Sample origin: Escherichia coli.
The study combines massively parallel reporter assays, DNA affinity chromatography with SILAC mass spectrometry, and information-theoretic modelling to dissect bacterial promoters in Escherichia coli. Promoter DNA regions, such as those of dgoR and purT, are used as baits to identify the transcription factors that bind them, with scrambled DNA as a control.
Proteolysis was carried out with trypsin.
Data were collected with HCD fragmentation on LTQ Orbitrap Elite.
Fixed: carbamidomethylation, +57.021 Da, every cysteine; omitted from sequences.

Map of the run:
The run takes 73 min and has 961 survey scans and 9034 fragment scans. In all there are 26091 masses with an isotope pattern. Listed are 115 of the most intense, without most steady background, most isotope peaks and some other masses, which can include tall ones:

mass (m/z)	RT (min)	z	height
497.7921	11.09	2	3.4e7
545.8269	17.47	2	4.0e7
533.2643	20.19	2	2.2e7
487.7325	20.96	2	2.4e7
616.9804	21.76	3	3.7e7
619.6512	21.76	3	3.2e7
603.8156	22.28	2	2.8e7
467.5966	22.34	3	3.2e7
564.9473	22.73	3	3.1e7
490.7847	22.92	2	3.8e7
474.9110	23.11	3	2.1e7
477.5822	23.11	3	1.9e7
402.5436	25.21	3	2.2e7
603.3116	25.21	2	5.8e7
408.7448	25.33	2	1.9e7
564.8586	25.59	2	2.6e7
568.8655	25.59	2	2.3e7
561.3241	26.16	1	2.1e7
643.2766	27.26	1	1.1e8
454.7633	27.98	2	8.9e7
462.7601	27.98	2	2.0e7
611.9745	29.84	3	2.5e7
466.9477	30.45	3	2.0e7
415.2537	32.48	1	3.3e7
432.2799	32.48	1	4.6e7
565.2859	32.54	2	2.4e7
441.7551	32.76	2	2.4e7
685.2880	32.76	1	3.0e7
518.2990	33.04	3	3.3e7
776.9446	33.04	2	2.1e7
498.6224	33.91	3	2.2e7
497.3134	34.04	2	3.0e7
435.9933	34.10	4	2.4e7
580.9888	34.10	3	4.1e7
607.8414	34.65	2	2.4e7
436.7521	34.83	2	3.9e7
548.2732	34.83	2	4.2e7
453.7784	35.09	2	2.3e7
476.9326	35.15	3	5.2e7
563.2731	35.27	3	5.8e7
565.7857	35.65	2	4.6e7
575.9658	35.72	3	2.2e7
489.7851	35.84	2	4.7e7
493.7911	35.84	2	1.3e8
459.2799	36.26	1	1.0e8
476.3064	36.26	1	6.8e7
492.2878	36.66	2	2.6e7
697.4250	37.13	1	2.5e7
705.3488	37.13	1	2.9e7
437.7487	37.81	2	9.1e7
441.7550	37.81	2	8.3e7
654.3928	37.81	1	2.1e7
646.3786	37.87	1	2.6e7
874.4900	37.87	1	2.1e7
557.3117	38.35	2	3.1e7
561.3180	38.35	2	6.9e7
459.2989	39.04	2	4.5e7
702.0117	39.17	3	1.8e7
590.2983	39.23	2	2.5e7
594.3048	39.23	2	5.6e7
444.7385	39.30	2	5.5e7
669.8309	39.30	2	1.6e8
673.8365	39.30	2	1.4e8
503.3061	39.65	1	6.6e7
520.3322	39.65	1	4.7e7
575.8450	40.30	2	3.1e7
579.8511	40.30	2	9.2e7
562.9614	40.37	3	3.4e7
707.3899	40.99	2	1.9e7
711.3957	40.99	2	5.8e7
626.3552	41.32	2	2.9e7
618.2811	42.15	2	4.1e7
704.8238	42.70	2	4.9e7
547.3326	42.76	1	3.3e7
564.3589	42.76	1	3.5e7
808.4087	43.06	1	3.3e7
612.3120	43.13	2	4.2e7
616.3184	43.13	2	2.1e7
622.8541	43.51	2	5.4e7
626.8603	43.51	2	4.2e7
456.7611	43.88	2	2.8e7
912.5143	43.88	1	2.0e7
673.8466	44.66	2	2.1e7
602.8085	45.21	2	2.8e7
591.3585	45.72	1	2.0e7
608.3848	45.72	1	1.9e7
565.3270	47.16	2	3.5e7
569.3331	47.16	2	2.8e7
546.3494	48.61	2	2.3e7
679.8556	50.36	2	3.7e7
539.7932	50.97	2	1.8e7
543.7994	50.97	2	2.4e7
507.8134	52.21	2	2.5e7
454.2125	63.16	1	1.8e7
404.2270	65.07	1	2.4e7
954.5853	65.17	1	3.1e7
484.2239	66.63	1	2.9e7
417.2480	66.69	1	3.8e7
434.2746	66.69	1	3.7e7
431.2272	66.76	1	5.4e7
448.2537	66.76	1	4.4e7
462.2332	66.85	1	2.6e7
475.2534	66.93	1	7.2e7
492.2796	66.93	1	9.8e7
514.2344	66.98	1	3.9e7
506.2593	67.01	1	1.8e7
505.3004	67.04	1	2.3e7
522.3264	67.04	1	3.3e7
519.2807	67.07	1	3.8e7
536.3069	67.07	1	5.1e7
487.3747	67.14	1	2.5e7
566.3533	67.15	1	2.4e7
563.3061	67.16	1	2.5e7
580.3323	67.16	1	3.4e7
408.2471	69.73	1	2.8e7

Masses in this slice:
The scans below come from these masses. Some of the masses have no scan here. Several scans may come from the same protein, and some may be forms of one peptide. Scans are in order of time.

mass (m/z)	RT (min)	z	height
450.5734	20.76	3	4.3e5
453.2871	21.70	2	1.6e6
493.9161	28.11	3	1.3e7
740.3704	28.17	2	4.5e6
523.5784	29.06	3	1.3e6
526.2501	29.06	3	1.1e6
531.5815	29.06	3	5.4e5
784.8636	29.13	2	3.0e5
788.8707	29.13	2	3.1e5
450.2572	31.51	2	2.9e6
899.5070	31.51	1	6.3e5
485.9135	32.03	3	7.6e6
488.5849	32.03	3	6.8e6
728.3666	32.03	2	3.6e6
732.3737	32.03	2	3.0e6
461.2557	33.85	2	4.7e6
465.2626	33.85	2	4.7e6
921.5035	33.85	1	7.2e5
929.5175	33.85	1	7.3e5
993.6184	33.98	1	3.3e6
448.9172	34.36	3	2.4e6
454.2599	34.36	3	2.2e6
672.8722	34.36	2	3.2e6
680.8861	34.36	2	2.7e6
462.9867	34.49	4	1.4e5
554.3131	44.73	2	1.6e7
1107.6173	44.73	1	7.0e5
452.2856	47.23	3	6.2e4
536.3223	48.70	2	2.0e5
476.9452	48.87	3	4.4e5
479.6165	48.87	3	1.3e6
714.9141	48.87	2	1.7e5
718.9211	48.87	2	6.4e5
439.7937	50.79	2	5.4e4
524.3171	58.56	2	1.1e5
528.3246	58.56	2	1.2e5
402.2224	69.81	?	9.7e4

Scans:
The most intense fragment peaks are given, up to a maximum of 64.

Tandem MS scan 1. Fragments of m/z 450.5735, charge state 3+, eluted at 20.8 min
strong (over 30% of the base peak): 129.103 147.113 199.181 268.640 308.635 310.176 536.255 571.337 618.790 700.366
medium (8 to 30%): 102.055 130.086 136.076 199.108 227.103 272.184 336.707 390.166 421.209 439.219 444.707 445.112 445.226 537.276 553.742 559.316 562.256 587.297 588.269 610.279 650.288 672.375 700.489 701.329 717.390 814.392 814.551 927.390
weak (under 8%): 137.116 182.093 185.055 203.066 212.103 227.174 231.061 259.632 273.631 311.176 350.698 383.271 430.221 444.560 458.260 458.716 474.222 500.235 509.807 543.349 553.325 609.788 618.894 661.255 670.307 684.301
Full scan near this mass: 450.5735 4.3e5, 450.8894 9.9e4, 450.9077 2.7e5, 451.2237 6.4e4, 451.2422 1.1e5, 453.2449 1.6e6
Interpretation: LLRTSENPEYK (almost certain, 99%)
Fragment assignments: 102.055: immonium E; 129.103: y1-18; 130.086: y1-17; 136.076: immonium Y; 147.113: y1; 199.108: internal PE-28; 199.181: a2; 212.103: internal NP; 227.103: internal PE; 227.174: b2; 259.632: y4-18^2; 268.640: y4^2; 310.176: y2; 311.176: y2 M+1; 350.698: b6^2; 383.271: b3; 390.166: y6^2; 421.209: y3-18; 439.219: y3; 444.560: p-18^3; 458.260: internal LRTS; 474.222: internal RTSE; 536.255: y4; 543.349: a5; 553.325: b5-18; 553.742: y9-17^2; 562.256: y9^2; 571.337: b5; 609.788: y10-18^2; 610.279: y10-17^2; 618.790: y10^2; 650.288: y5; 700.366: b6

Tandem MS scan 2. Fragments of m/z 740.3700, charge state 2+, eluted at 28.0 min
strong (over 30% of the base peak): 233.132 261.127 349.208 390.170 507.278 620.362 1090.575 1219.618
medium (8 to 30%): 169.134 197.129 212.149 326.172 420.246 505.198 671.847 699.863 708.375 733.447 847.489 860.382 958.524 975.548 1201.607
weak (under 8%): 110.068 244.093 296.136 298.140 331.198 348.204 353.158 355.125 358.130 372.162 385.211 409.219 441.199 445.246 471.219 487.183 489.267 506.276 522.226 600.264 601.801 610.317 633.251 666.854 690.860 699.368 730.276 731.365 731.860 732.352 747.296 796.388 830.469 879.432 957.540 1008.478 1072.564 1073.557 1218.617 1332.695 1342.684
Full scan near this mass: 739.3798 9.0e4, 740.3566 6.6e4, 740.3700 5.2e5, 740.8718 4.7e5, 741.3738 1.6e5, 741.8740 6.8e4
Interpretation: M[+15.9949]LEDQNLISAHGK[+8.0142] (almost certain, 99%)
Fragment assignments: 197.129: b2-64; 212.149: y2; 233.132: a2; 244.093: internal DQ; 261.127: b2; 296.136: internal SAH; 326.172: b3-64; 331.198: y3-18; 349.208: y3; 353.158: internal SAHG; 372.162: b3-18; 390.170: b3; 409.219: internal ISAH; 420.246: y4; 441.199: b4-64; 471.219: internal DQNL; 487.183: b4-18; 489.267: y5-18; 505.198: b4; 507.278: y5; 601.801: y11-17^2; 610.317: y11^2; 620.362: y6; 633.251: b5; 666.854: y12^2; 708.375: p-64^2; 730.276: b6-17; 731.365: p-18^2; 731.860: p-17^2; 732.352: p-17^2 M+1; 733.447: y7; 747.296: b6; 796.388: b7-64; 830.469: y8-17; 847.489: y8; 860.382: b7; 957.540: y9-18; 958.524: y9-17; 975.548: y9; 1072.564: y10-18; 1073.557: y10-17; 1090.575: y10; 1201.607: y11-18; 1219.618: y11; 1332.695: y12

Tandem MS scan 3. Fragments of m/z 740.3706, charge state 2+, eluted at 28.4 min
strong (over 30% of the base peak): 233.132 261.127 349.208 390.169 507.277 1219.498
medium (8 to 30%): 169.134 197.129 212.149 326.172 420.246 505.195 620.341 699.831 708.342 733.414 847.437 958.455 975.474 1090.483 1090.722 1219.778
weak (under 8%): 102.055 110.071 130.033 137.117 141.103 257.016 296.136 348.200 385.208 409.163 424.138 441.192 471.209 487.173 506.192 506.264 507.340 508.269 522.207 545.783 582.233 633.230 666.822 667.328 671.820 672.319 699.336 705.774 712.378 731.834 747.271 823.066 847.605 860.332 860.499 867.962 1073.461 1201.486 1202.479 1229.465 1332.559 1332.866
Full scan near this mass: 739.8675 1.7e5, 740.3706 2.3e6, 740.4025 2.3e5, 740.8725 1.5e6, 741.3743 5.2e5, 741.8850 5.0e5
Same precursor as scan 2 and at about the same time. Shared peaks include that scan's b2, b3, b4, y2, y3, y4 and y5.
Interpretation: M[+15.9949]LEDQNLISAHGK[+8.0142] (almost certain, 99%)
Fragment assignments: 102.055: immonium E; 110.071: immonium H; 137.117: y1-18; 197.129: b2-64; 212.149: y2; 233.132: a2; 261.127: b2; 296.136: internal SAH; 326.172: b3-64; 349.208: y3; 390.169: b3; 420.246: y4; 441.192: b4-64; 487.173: internal EDQN; 505.195: b4; 506.192: b4 M+1; 507.277: y5; 545.783: y10^2

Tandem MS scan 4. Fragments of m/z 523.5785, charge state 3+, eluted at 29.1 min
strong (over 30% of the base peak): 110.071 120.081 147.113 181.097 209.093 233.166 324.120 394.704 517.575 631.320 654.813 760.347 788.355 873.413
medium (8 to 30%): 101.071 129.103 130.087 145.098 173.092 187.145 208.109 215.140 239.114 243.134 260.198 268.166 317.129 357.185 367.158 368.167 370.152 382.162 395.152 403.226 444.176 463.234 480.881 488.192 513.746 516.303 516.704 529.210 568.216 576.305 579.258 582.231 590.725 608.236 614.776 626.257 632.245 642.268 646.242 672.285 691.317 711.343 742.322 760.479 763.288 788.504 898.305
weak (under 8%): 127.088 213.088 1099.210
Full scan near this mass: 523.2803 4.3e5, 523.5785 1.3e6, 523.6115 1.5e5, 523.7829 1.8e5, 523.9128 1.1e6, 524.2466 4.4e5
Interpretation: QPDAMTHPDGMQIK (almost certain, 99%)
Fragment assignments: 101.071: a1; 110.071: immonium H; 129.103: y1-18; 130.087: y1-17; 147.113: y1; 208.109: b2-18; 209.093: b2-17; 239.114: internal TH; 260.198: y2; 324.120: b3-17; 370.152: internal MTH; 382.162: b7-18^2; 394.704: y7^2; 395.152: b4-17; 463.234: y8^2; 480.881: y13^3; 488.192: b9-18^2; 513.746: y9^2; 516.704: b10-18^2; 517.575: p-18^3; 576.305: y5; 579.258: y10^2; 582.231: b11-18^2; 614.776: y11^2; 626.257: b6-18; 646.242: b12-18^2; 672.285: y12^2; 691.317: y6; 763.288: b7-18; 788.355: y7

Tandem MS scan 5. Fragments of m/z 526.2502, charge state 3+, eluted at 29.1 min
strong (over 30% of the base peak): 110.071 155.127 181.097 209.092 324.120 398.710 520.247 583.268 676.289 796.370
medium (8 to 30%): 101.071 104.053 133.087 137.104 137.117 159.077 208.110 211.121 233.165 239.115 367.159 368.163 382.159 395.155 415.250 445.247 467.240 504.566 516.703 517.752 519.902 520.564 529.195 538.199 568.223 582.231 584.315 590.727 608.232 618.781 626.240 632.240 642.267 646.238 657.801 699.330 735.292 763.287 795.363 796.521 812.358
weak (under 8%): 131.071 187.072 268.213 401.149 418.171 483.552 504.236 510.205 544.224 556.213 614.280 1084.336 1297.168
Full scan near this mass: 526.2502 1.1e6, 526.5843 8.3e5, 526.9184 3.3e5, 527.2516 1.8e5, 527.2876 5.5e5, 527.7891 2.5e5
Relative to scan 4, this peptide measures about 8.02 Da heavier. Shifted by that mass: scan 4's y1 to 155.127, y2 to 268.213, y5 to 584.315, y6 to 699.330, y7 to 796.370.
Interpretation: QPDAMTHPDGMQIK[+8.0142] (almost certain, 99%)
Fragment assignments: 101.071: a1; 104.053: immonium M; 110.071: immonium H; 137.117: y1-18; 155.127: y1; 208.110: b2-18; 209.092: b2-17; 268.213: y2; 324.120: b3-17; 382.159: b7-18^2; 395.155: b4-17; 398.710: y7^2; 467.240: y8^2; 483.552: y13^3; 516.703: b10-18^2; 517.752: y9^2; 520.247: p-18^3; 520.564: p-17^3; 529.195: internal PDGMQ; 582.231: b11-18^2; 583.268: y10^2; 584.315: y5; 618.781: y11^2; 626.240: b6-18; 646.238: b12-18^2; 676.289: y12^2; 699.330: y6; 763.287: b7-18; 796.370: y7

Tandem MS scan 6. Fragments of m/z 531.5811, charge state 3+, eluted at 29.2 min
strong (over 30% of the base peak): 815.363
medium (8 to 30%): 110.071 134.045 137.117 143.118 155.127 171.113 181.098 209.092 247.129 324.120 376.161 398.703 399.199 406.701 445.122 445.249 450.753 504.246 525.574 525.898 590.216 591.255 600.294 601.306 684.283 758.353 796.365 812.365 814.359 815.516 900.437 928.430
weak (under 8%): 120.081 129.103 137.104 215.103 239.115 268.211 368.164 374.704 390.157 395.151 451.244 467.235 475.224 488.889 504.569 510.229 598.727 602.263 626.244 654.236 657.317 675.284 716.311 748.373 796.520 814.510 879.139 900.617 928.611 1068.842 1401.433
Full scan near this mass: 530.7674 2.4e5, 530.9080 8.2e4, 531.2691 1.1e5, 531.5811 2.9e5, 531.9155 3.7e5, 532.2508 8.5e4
Interpretation: QPDAMTHPDGM[+15.9949]QIK[+8.0142] (about even, 45%) or QPDAM[+15.9949]THPDGMQIK[+8.0142] (less likely, 35%) or other (less likely, 20%)
Fragment assignments, taking the likeliest candidate: 110.071: immonium H; 137.117: y1-18; 155.127: y1; 209.092: b2-17; 268.211: y2; 324.120: b3-17; 374.704: y7-64^2; 395.151: b4-17; 406.701: y7^2; 475.224: y8^2; 488.889: y13^3; 525.574: p-18^3; 525.898: p-17^3; 590.216: b11-18^2; 626.244: b6-18; 654.236: b12-18^2; 675.284: y12-18^2

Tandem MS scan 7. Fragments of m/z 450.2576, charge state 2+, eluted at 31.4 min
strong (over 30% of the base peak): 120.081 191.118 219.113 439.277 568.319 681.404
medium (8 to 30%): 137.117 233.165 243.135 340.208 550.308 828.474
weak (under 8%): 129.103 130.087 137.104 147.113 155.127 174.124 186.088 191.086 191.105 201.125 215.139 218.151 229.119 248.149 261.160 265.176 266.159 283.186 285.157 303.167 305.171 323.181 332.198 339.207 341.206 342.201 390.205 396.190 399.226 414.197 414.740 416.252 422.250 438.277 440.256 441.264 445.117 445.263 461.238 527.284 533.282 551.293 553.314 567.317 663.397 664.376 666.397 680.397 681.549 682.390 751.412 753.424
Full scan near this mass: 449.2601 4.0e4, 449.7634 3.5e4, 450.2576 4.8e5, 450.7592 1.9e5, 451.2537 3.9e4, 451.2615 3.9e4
Interpretation: AFIEVGQK[+8.0142] (almost certain, 99%)
Fragment assignments: 120.081: immonium F; 137.117: y1-18; 155.127: y1; 186.088: internal GQ; 191.118: a2; 201.125: internal EV-28; 215.139: internal IE-28; 219.113: b2; 229.119: internal EV; 233.165: internal FI-28; 243.135: internal IE; 261.160: internal FI; 265.176: y2-18; 266.159: y2-17; 283.186: y2; 285.157: internal VGQ; 323.181: y3-17; 332.198: b3; 340.208: y3; 341.206: y6^2; 342.201: internal IEV; 390.205: internal FIE; 399.226: internal IEVG; 414.197: internal EVGQ; 414.740: y7^2; 422.250: y4-17; 439.277: y4; 461.238: b4; 550.308: y5-18; 551.293: y5-17; 568.319: y5; 663.397: y6-18; 664.376: y6-17; 681.404: y6; 828.474: y7

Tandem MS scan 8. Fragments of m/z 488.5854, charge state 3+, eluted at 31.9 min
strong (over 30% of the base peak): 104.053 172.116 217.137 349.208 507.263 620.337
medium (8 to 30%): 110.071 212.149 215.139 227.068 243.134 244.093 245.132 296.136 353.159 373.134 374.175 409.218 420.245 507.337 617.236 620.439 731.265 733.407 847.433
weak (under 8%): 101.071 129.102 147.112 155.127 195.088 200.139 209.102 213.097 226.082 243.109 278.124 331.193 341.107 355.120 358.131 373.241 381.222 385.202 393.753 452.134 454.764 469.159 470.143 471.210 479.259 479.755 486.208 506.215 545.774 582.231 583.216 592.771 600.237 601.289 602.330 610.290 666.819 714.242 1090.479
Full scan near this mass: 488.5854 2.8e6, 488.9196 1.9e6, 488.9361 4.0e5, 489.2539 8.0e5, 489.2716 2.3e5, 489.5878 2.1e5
Relative to scan 2, this peptide measures about 15.99 Da lighter. Shared peaks include scan 2's y2, y3 and y4. Shifted by that mass: scan 2's b2 to 245.132, b3 to 374.175.
Interpretation: MLEDQNLISAHGK[+8.0142] (almost certain, 99%)
Fragment assignments: 101.071: immonium Q; 104.053: immonium M; 110.071: immonium H; 155.127: y1; 195.088: internal HG; 209.102: internal AH; 212.149: y2; 215.139: internal LE-28; 217.137: a2; 243.109: internal QN; 243.134: internal LE; 244.093: internal DQ; 245.132: b2; 278.124: internal SAH-18; 296.136: internal SAH; 331.193: y3-18; 349.208: y3; 353.159: internal SAHG; 355.120: internal EDQ-18; 358.131: internal DQN; 373.134: internal EDQ; 374.175: b3; 409.218: internal ISAH; 420.245: y4; 600.237: b5-17

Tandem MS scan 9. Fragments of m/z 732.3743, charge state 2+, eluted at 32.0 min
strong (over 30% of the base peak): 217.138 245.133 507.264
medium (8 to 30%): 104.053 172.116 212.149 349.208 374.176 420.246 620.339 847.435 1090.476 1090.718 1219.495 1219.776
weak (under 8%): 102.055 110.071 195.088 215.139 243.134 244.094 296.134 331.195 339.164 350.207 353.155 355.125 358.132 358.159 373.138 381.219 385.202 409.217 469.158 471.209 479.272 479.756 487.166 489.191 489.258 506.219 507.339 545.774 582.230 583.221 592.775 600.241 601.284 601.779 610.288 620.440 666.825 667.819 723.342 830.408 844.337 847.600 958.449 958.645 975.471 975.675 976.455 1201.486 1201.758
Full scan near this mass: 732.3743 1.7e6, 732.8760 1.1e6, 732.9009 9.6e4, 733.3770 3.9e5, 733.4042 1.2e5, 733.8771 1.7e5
The same neutral mass as scan 8, at another charge and at about the same time. Shared peaks include that scan's b2, b3, y2, y3 and y4.
Interpretation: MLEDQNLISAHGK[+8.0142] (almost certain, 99%)
Fragment assignments: 102.055: immonium E; 104.053: immonium M; 110.071: immonium H; 195.088: internal HG; 212.149: y2; 215.139: internal LE-28; 217.138: a2; 243.134: internal LE; 244.094: internal DQ; 245.133: b2; 296.134: internal SAH; 331.195: y3-18; 349.208: y3; 350.207: y3 M+1; 353.155: internal SAHG; 355.125: internal EDQ-18; 358.132: internal DQN; 358.159: internal LED; 373.138: internal EDQ; 374.176: b3; 409.217: internal ISAH; 420.246: y4; 471.209: b4-18; 479.272: y9-18^2; 479.756: y9-17^2; 487.166: internal EDQN; 489.191: b4; 489.258: y5-18; 507.264: y5; 545.774: y10^2; 600.241: b5-17; 601.284: y11-18^2; 601.779: y11-17^2; 610.288: y11^2; 620.339: y6; 666.825: y12^2; 723.342: p-18^2

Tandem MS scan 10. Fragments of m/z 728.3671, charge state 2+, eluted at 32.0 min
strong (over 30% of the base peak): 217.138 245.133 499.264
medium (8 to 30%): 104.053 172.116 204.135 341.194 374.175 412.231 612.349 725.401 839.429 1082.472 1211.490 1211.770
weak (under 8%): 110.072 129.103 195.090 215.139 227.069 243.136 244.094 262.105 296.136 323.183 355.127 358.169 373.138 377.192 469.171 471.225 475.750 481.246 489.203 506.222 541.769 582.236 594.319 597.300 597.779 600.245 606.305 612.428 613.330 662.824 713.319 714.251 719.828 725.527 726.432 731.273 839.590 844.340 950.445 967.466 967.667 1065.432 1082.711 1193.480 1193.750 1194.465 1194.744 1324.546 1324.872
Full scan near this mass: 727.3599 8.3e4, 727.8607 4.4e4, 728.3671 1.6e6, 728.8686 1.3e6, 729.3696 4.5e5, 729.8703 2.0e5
Relative to scan 9, the neutral mass is about 8.01 Da lighter. Recurring here: that scan's b2, b3 and b4. Moved by the same mass: that scan's y2 to 204.135, y3 to 341.194, y4 to 412.231.
Interpretation: MLEDQNLISAHGK (almost certain, 99%)
Fragment assignments: 104.053: immonium M; 110.072: immonium H; 129.103: y1-18; 195.090: internal HG; 204.135: y2; 215.139: internal LE-28; 217.138: a2; 243.136: internal LE; 244.094: internal DQ; 245.133: b2; 296.136: internal SAH; 323.183: y3-18; 341.194: y3; 355.127: internal EDQ-18; 373.138: internal EDQ; 374.175: b3; 412.231: y4; 471.225: internal DQNL; 489.203: b4; 499.264: y5; 597.300: y11-18^2; 606.305: y11^2; 612.349: y6

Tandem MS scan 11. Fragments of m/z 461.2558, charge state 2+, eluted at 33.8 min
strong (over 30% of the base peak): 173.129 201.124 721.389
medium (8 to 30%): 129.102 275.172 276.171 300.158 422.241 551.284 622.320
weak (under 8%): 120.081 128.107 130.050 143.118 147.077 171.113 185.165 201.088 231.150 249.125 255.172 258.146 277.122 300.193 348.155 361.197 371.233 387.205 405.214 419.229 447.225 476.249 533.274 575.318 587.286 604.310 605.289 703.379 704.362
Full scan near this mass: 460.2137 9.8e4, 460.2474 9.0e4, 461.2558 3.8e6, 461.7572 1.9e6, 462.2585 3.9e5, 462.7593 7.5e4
Interpretation: SIVAEFKQ (almost certain, 99%)
Fragment assignments: 120.081: immonium F; 130.050: y1-17; 143.118: internal VA-28; 147.077: y1; 171.113: internal VA; 173.129: a2; 201.088: internal AE; 201.124: b2; 249.125: internal EF-28; 258.146: y2-17; 275.172: y2; 276.171: internal FK; 277.122: internal EF; 300.158: internal VAE; 300.193: b3; 348.155: internal AEF; 361.197: y6^2; 371.233: b4; 405.214: y3-17; 422.241: y3; 447.225: internal VAEF; 476.249: internal AEFK; 533.274: y4-18; 551.284: y4; 604.310: y5-18; 605.289: y5-17; 622.320: y5; 703.379: y6-18; 704.362: y6-17; 721.389: y6

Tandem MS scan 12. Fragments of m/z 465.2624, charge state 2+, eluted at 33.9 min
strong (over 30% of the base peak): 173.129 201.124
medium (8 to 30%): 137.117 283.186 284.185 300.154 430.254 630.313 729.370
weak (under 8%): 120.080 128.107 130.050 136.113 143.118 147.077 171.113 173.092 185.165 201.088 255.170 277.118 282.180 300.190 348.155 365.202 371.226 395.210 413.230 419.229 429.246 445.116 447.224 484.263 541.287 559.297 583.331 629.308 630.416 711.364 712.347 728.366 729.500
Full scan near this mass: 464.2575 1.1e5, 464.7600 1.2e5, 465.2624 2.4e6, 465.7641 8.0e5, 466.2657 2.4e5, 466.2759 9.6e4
Against scan 11, this peptide measures about 8.01 Da heavier. The peaks in common include that scan's b2, b3, b4 and y1. Moved by the same mass, divided by the ion's charge: scan 11's y2 to 283.186, y3 to 430.254, y4 to 559.297, y6^2 to 365.202.
Interpretation: SIVAEFK[+8.0142]Q (almost certain, 99%)
Fragment assignments: 120.080: immonium F; 130.050: y1-17; 143.118: internal VA-28; 147.077: y1; 171.113: internal VA; 173.092: internal AE-28; 173.129: a2; 201.088: internal AE; 201.124: b2; 277.118: internal EF; 282.180: b3-18; 283.186: y2; 284.185: internal FK[+8.0142]; 300.154: internal VAE; 300.190: b3; 348.155: internal AEF; 365.202: y6^2; 371.226: b4; 413.230: y3-17; 430.254: y3; 447.224: internal VAEF; 484.263: internal AEFK[+8.0142]; 541.287: y4-18; 559.297: y4

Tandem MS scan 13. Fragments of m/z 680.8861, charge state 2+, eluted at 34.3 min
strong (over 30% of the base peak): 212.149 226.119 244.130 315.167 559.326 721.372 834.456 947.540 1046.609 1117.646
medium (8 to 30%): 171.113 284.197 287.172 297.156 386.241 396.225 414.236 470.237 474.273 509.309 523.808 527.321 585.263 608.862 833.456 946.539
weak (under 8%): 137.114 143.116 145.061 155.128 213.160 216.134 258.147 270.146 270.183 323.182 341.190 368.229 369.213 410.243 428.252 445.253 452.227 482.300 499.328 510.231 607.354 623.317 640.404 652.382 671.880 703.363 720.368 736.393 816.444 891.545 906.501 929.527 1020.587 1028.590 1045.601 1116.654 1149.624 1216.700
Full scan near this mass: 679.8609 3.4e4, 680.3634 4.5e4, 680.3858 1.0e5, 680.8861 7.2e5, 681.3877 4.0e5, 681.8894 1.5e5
Interpretation: GSVAVLIK[+8.0142]DEEGK[+8.0142] (almost certain, 99%)
Fragment assignments: 137.114: y1-18; 143.116: internal VA-28; 145.061: b2; 155.128: y1; 171.113: internal VA; 212.149: y2; 213.160: internal VL; 216.134: a3; 226.119: b3-18; 244.130: b3; 258.147: internal SVA; 270.183: internal VAV; 284.197: internal AVL; 287.172: a4; 297.156: b4-18; 315.167: b4; 323.182: y3-18; 341.190: y3; 386.241: a5; 396.225: b5-18; 414.236: b5; 452.227: y4-18; 470.237: y4; 474.273: y8^2; 499.328: a6; 509.309: b6-18; 510.231: internal K[+8.0142]DEE; 523.808: y9^2; 527.321: b6; 559.326: y10^2; 585.263: y5; 608.862: y11^2; 640.404: b7; 652.382: y12^2; 671.880: p-18^2; 703.363: y6-18; 721.372: y6; 816.444: y7-18; 834.456: y7; 891.545: b9; 929.527: y8-18; 947.540: y8; 1020.587: b10; 1028.590: y9-18; 1046.609: y9; 1117.646: y10; 1149.624: b11

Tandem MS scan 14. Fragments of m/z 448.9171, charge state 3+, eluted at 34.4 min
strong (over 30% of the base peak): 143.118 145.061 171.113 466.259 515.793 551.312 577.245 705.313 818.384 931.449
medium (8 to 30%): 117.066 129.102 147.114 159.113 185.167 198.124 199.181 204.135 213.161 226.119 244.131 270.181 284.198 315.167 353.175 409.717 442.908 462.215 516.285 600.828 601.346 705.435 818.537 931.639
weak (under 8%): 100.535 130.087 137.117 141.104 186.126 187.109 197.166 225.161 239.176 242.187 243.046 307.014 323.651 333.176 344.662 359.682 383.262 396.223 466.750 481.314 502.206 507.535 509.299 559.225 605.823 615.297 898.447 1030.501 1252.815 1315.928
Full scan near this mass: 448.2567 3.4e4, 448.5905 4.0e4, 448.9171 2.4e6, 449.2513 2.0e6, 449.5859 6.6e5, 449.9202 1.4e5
Relative to scan 13, this peptide measures about 16.03 Da lighter. The peaks in common include that scan's b2, b3 and b4. Shifted by that mass, divided by the ion's charge: that scan's y8^2 to 466.259, y9^2 to 515.793, y10^2 to 551.312.
Interpretation: GSVAVLIKDEEGK (almost certain, 99%)
Fragment assignments: 117.066: a2; 129.102: y1-18; 130.087: y1-17; 143.118: internal VA-28; 145.061: b2; 147.114: y1; 171.113: internal VA; 185.167: internal VL-28; 186.126: y2-18; 187.109: y2-17; 204.135: y2; 213.161: internal VL; 226.119: b3-18; 242.187: internal IK; 244.131: b3; 270.181: internal VAV; 284.198: internal AVL; 315.167: b4; 333.176: y3; 344.662: y6-17^2; 353.175: y6^2; 383.262: internal VAVL; 396.223: b5-18; 409.717: y7^2; 466.259: y8^2; 515.793: y9^2; 551.312: y10^2; 577.245: y5

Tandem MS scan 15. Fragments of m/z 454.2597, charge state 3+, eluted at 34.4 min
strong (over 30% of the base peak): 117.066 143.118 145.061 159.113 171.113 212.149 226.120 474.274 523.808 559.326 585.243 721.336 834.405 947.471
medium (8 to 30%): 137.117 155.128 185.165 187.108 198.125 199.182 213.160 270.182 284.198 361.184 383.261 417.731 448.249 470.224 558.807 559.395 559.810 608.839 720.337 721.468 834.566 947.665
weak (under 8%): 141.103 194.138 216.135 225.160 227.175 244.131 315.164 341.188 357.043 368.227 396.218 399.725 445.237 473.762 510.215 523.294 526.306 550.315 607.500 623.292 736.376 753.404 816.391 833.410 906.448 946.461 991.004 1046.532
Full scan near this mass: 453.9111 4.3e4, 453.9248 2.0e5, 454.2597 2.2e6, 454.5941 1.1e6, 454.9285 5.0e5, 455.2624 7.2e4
Same neutral mass as scan 13, at another charge and at about the same time. Recurring here: that scan's b3, b4, y1, y2, y3, y8^2, y9^2 and y10^2.
Interpretation: GSVAVLIK[+8.0142]DEEGK[+8.0142] (almost certain, 99%)
Fragment assignments: 117.066: a2; 137.117: y1-18; 143.118: internal VA-28; 145.061: b2; 155.128: y1; 159.113: internal SV-28; 171.113: internal VA; 185.165: internal VL-28; 187.108: internal SV; 194.138: y2-18; 199.182: internal LI-28; 212.149: y2; 213.160: internal VL; 216.135: a3; 226.120: b3-18; 227.175: internal LI; 244.131: b3; 270.182: internal VAV; 284.198: internal AVL; 315.164: b4; 341.188: y3; 361.184: y6^2; 383.261: internal VAVL; 396.218: b5-18; 417.731: y7^2; 448.249: p-18^3; 470.224: y4; 474.274: y8^2; 523.808: y9^2; 550.315: y10-18^2; 559.326: y10^2

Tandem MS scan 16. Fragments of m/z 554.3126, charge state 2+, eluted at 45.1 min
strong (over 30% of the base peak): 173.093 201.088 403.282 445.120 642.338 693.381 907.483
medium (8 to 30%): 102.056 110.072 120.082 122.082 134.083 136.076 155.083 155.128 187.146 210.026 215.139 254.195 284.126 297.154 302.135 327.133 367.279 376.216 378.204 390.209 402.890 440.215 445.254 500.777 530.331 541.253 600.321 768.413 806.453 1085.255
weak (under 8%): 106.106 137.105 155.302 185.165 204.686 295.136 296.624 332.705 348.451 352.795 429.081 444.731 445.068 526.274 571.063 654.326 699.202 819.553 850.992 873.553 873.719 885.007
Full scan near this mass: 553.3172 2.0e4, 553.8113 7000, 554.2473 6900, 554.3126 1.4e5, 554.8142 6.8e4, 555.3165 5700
Interpretation: AETLYYIVK[+8.0142] (almost certain, 99%)
Fragment assignments: 102.056: immonium E; 136.076: immonium Y; 155.128: y1; 173.093: a2; 201.088: b2; 254.195: y2; 284.126: b3-18; 302.135: b3; 367.279: y3; 378.204: internal TLY; 440.215: internal LYY

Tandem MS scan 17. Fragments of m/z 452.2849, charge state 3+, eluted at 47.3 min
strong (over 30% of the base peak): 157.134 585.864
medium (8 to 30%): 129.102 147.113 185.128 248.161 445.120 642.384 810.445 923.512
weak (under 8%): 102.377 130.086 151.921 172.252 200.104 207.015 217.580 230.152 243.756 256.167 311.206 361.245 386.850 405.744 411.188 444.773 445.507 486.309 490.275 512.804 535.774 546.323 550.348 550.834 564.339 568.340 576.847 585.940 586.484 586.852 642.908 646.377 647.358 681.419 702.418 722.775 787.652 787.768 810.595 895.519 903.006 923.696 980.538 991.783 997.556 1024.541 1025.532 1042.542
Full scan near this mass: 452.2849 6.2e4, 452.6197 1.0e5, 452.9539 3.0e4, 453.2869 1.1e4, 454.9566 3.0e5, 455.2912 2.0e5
Interpretation: AIAQLRVIELTK (almost certain, 99%)
Fragment assignments: 129.102: y1-18; 130.086: y1-17; 147.113: y1; 157.134: a2; 185.128: b2; 200.104: internal AQ; 230.152: y2-18; 248.161: y2; 256.167: b3; 361.245: y3; 486.309: y8^2; 490.275: y4; 550.348: y9^2; 576.847: y10-18^2; 585.864: y10^2

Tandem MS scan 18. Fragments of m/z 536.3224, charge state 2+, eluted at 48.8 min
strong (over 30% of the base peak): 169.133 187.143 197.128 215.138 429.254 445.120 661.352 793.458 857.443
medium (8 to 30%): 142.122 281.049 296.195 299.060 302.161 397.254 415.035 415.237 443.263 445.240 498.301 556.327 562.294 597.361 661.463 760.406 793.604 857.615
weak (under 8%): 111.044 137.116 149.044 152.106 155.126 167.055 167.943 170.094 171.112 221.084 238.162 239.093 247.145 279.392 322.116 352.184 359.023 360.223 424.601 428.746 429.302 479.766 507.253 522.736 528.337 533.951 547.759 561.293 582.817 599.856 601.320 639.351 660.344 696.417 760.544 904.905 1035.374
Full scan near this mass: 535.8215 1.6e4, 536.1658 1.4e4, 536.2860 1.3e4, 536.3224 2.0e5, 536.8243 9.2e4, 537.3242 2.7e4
Interpretation: ITPVVFIM[+15.9949]K[+8.0142] (almost certain, 99%)
Fragment assignments: 137.116: y1-18; 155.126: y1; 187.143: a2; 197.128: b2-18; 215.138: b2; 238.162: y2-64; 296.195: internal PVV; 302.161: y2; 360.223: internal VFI; 397.254: y7-64^2; 415.237: y3; 429.254: y7^2; 443.263: internal PVVF; 479.766: y8^2; 507.253: internal VFIM[+15.9949]

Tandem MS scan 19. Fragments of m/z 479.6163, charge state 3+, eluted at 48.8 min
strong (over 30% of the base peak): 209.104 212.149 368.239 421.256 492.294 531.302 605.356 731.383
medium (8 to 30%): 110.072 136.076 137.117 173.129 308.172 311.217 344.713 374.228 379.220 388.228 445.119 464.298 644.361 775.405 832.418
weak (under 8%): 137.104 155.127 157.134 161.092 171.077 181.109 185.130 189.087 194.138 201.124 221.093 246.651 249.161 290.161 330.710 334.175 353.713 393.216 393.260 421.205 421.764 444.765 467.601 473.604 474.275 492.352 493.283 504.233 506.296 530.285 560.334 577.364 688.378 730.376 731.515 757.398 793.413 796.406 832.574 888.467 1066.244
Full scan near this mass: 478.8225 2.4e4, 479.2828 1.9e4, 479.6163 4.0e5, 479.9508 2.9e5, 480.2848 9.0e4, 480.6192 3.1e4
Interpretation: HAVIALTSIYGVGK[+8.0142] (almost certain, 99%)
Fragment assignments: 110.072: immonium H; 136.076: immonium Y; 137.117: y1-18; 155.127: y1; 157.134: internal IA-28; 161.092: internal TS-28; 171.077: internal TS-18; 173.129: internal SI-28; 181.109: a2; 185.130: internal IA; 189.087: internal TS; 194.138: y2-18; 201.124: internal SI; 209.104: b2; 212.149: y2; 221.093: internal YG; 246.651: b5^2; 290.161: b3-18; 308.172: b3; 311.217: y3; 334.175: internal IYG; 344.713: b7-18^2; 353.713: b7^2; 368.239: y4; 388.228: b8-18^2; 393.260: a4; 421.205: internal SIYG; 421.256: b4; 444.765: b9-18^2; 464.298: a5; 492.294: b5; 531.302: y5

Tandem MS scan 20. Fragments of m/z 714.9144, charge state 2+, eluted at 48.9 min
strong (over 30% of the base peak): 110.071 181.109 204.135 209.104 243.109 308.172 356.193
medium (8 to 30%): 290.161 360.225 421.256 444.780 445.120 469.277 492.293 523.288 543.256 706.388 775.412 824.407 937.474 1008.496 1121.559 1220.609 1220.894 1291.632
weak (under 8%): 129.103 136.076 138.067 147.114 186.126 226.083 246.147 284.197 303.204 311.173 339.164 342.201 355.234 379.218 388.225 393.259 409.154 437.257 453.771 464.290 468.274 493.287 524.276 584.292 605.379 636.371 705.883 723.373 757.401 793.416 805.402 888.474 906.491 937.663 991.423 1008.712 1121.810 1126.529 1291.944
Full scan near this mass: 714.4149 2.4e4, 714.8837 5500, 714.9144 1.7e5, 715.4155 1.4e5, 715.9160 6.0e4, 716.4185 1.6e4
Relative to scan 19, the neutral mass is about 8.01 Da lighter. Shared peaks include that scan's b2, b3, b4 and b5. Moved by the same mass: that scan's y1 to 147.114, y2 to 204.135, y3 to 303.204, y4 to 360.225, y5 to 523.288.
Interpretation: HAVIALTSIYGVGK (almost certain, 99%)
Fragment assignments: 110.071: immonium H; 129.103: y1-18; 136.076: immonium Y; 147.114: y1; 181.109: a2; 186.126: y2-18; 204.135: y2; 209.104: b2; 284.197: internal AVI; 290.161: b3-18; 303.204: y3; 308.172: b3; 355.234: internal AVIA; 360.225: y4; 388.225: b8-18^2; 393.259: a4; 421.256: b4; 453.771: b9^2; 469.277: y9^2; 492.293: b5; 523.288: y5; 605.379: b6; 636.371: y6

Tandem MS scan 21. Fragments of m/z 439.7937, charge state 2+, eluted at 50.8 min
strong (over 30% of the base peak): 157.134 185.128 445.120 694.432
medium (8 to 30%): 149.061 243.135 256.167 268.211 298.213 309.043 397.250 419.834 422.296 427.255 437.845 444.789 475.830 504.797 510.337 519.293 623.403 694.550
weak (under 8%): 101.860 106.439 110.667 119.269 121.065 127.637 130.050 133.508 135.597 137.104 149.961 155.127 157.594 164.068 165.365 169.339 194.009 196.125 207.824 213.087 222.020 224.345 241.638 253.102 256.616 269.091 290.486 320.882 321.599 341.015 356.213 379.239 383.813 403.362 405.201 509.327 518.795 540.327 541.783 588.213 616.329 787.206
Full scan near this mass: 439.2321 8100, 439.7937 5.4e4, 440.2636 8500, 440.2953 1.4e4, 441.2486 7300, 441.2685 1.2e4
Interpretation: AIALIELK[+8.0142] (almost certain, 99%)
Fragment assignments: 155.127: y1; 157.134: a2; 185.128: b2; 243.135: internal IE; 256.167: b3; 268.211: y2; 298.213: internal IAL; 356.213: internal LIE; 379.239: y3-18; 397.250: y3; 427.255: internal ALIE; 510.337: y4

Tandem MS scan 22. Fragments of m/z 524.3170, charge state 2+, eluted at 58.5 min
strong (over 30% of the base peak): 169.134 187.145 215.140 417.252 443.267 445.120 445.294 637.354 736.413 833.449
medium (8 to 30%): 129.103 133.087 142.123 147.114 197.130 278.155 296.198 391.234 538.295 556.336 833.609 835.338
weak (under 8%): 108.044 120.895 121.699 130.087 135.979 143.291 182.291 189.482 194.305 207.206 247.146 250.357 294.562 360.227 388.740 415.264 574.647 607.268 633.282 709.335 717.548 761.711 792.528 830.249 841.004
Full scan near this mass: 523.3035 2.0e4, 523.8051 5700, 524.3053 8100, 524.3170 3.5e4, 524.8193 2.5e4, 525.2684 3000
Compared with scan 18, the neutral mass is about 24.01 Da lighter. Recurring here: that scan's b2. Shifted by that mass, divided by the ion's charge: scan 18's y2 to 278.155, y3 to 391.234, y7^2 to 417.252.
Interpretation: ITPVVFIMK (almost certain, 99%)
Fragment assignments: 129.103: y1-18; 130.087: y1-17; 147.114: y1; 187.145: a2; 197.130: b2-18; 215.140: b2; 278.155: y2; 296.198: internal PVV; 360.227: internal VFI; 391.234: y3; 417.252: y7^2; 443.267: internal PVVF; 538.295: y4; 637.354: y5

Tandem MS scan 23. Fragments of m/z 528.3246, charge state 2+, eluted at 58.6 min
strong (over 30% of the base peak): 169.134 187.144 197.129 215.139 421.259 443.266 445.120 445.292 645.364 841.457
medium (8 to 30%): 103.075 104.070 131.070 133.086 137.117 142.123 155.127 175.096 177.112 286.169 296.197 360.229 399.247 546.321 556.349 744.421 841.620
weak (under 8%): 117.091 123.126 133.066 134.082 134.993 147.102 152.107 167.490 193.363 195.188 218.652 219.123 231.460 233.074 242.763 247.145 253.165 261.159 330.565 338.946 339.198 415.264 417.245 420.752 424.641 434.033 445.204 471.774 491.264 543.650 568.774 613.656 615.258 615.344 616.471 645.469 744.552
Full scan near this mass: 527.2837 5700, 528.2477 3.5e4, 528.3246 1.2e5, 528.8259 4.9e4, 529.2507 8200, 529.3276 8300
Compared with scan 22, this peptide measures about 8.02 Da heavier. The peaks in common include that scan's b2. Shifted by that mass, divided by the ion's charge: scan 22's y1 to 155.127, y2 to 286.169, y3 to 399.247, y4 to 546.321, y7^2 to 421.259.
Interpretation: ITPVVFIMK[+8.0142] (almost certain, 99%)
Fragment assignments: 137.117: y1-18; 155.127: y1; 187.144: a2; 197.129: b2-18; 215.139: b2; 286.169: y2; 296.197: internal PVV; 360.229: internal VFI; 399.247: y3; 421.259: y7^2; 443.266: internal PVVF; 471.774: y8^2; 491.264: internal VFIM; 546.321: y4; 556.349: internal PVVFI

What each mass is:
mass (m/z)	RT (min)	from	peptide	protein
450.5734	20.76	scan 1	LLRTSENPEYK	gloA
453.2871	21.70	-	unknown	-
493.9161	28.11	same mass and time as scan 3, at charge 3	M[+15.9949]LEDQNLISAHGK[+8.0142]	crp
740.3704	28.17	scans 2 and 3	M[+15.9949]LEDQNLISAHGK[+8.0142]	crp
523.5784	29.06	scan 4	QPDAMTHPDGMQIK	crp
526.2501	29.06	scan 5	QPDAMTHPDGMQIK[+8.0142]	crp
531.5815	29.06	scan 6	QPDAMTHPDGM[+15.9949]QIK[+8.0142] (site uncertain)	crp
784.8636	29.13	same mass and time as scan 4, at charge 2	QPDAMTHPDGMQIK	crp
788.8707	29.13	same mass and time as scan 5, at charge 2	QPDAMTHPDGMQIK[+8.0142]	crp
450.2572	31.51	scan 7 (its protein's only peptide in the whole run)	AFIEVGQK[+8.0142]	accB (rests on one peptide)
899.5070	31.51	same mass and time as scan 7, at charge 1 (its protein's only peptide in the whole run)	AFIEVGQK[+8.0142]	accB (rests on one peptide)
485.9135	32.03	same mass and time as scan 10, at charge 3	MLEDQNLISAHGK	crp
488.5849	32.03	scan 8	MLEDQNLISAHGK[+8.0142]	crp
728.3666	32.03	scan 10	MLEDQNLISAHGK	crp
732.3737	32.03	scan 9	MLEDQNLISAHGK[+8.0142]	crp
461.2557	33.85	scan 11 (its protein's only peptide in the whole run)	SIVAEFKQ	ybgC (rests on one peptide)
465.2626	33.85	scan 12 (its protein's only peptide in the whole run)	SIVAEFK[+8.0142]Q	ybgC (rests on one peptide)
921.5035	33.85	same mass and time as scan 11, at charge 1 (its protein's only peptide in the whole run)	SIVAEFKQ	ybgC (rests on one peptide)
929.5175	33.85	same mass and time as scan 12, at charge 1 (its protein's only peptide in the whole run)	SIVAEFK[+8.0142]Q	ybgC (rests on one peptide)
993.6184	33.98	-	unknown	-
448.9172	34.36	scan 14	GSVAVLIKDEEGK	crp
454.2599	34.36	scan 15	GSVAVLIK[+8.0142]DEEGK[+8.0142]	crp
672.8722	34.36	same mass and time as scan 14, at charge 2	GSVAVLIKDEEGK	crp
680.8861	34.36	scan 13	GSVAVLIK[+8.0142]DEEGK[+8.0142]	crp
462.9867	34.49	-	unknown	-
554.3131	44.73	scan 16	AETLYYIVK[+8.0142]	crp
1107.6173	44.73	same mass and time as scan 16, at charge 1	AETLYYIVK[+8.0142]	crp
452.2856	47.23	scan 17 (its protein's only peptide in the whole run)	AIAQLRVIELTK	atpC (rests on one peptide)
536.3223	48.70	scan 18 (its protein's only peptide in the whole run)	ITPVVFIM[+15.9949]K[+8.0142]	aceF (rests on one peptide)
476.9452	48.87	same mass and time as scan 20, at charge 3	HAVIALTSIYGVGK	rpsM
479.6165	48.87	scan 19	HAVIALTSIYGVGK[+8.0142]	rpsM
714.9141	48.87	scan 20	HAVIALTSIYGVGK	rpsM
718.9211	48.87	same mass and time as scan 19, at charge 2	HAVIALTSIYGVGK[+8.0142]	rpsM
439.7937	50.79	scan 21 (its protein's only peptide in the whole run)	AIALIELK[+8.0142]	yecJ (rests on one peptide)
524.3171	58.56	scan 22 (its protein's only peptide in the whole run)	ITPVVFIMK	aceF (rests on one peptide)
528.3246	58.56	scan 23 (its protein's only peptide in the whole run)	ITPVVFIMK[+8.0142]	aceF (rests on one peptide)
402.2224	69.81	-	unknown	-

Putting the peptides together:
- Scans 2, 3, 4, 5, 6, 8, 9, 10, 13, 14, 15 and 16: 4 peptides of cAMP-activated global transcriptional regulator CRP (crp, P0ACK0). These scans cover residues 37-58, 154-167 and 190-202 of its 210 residues.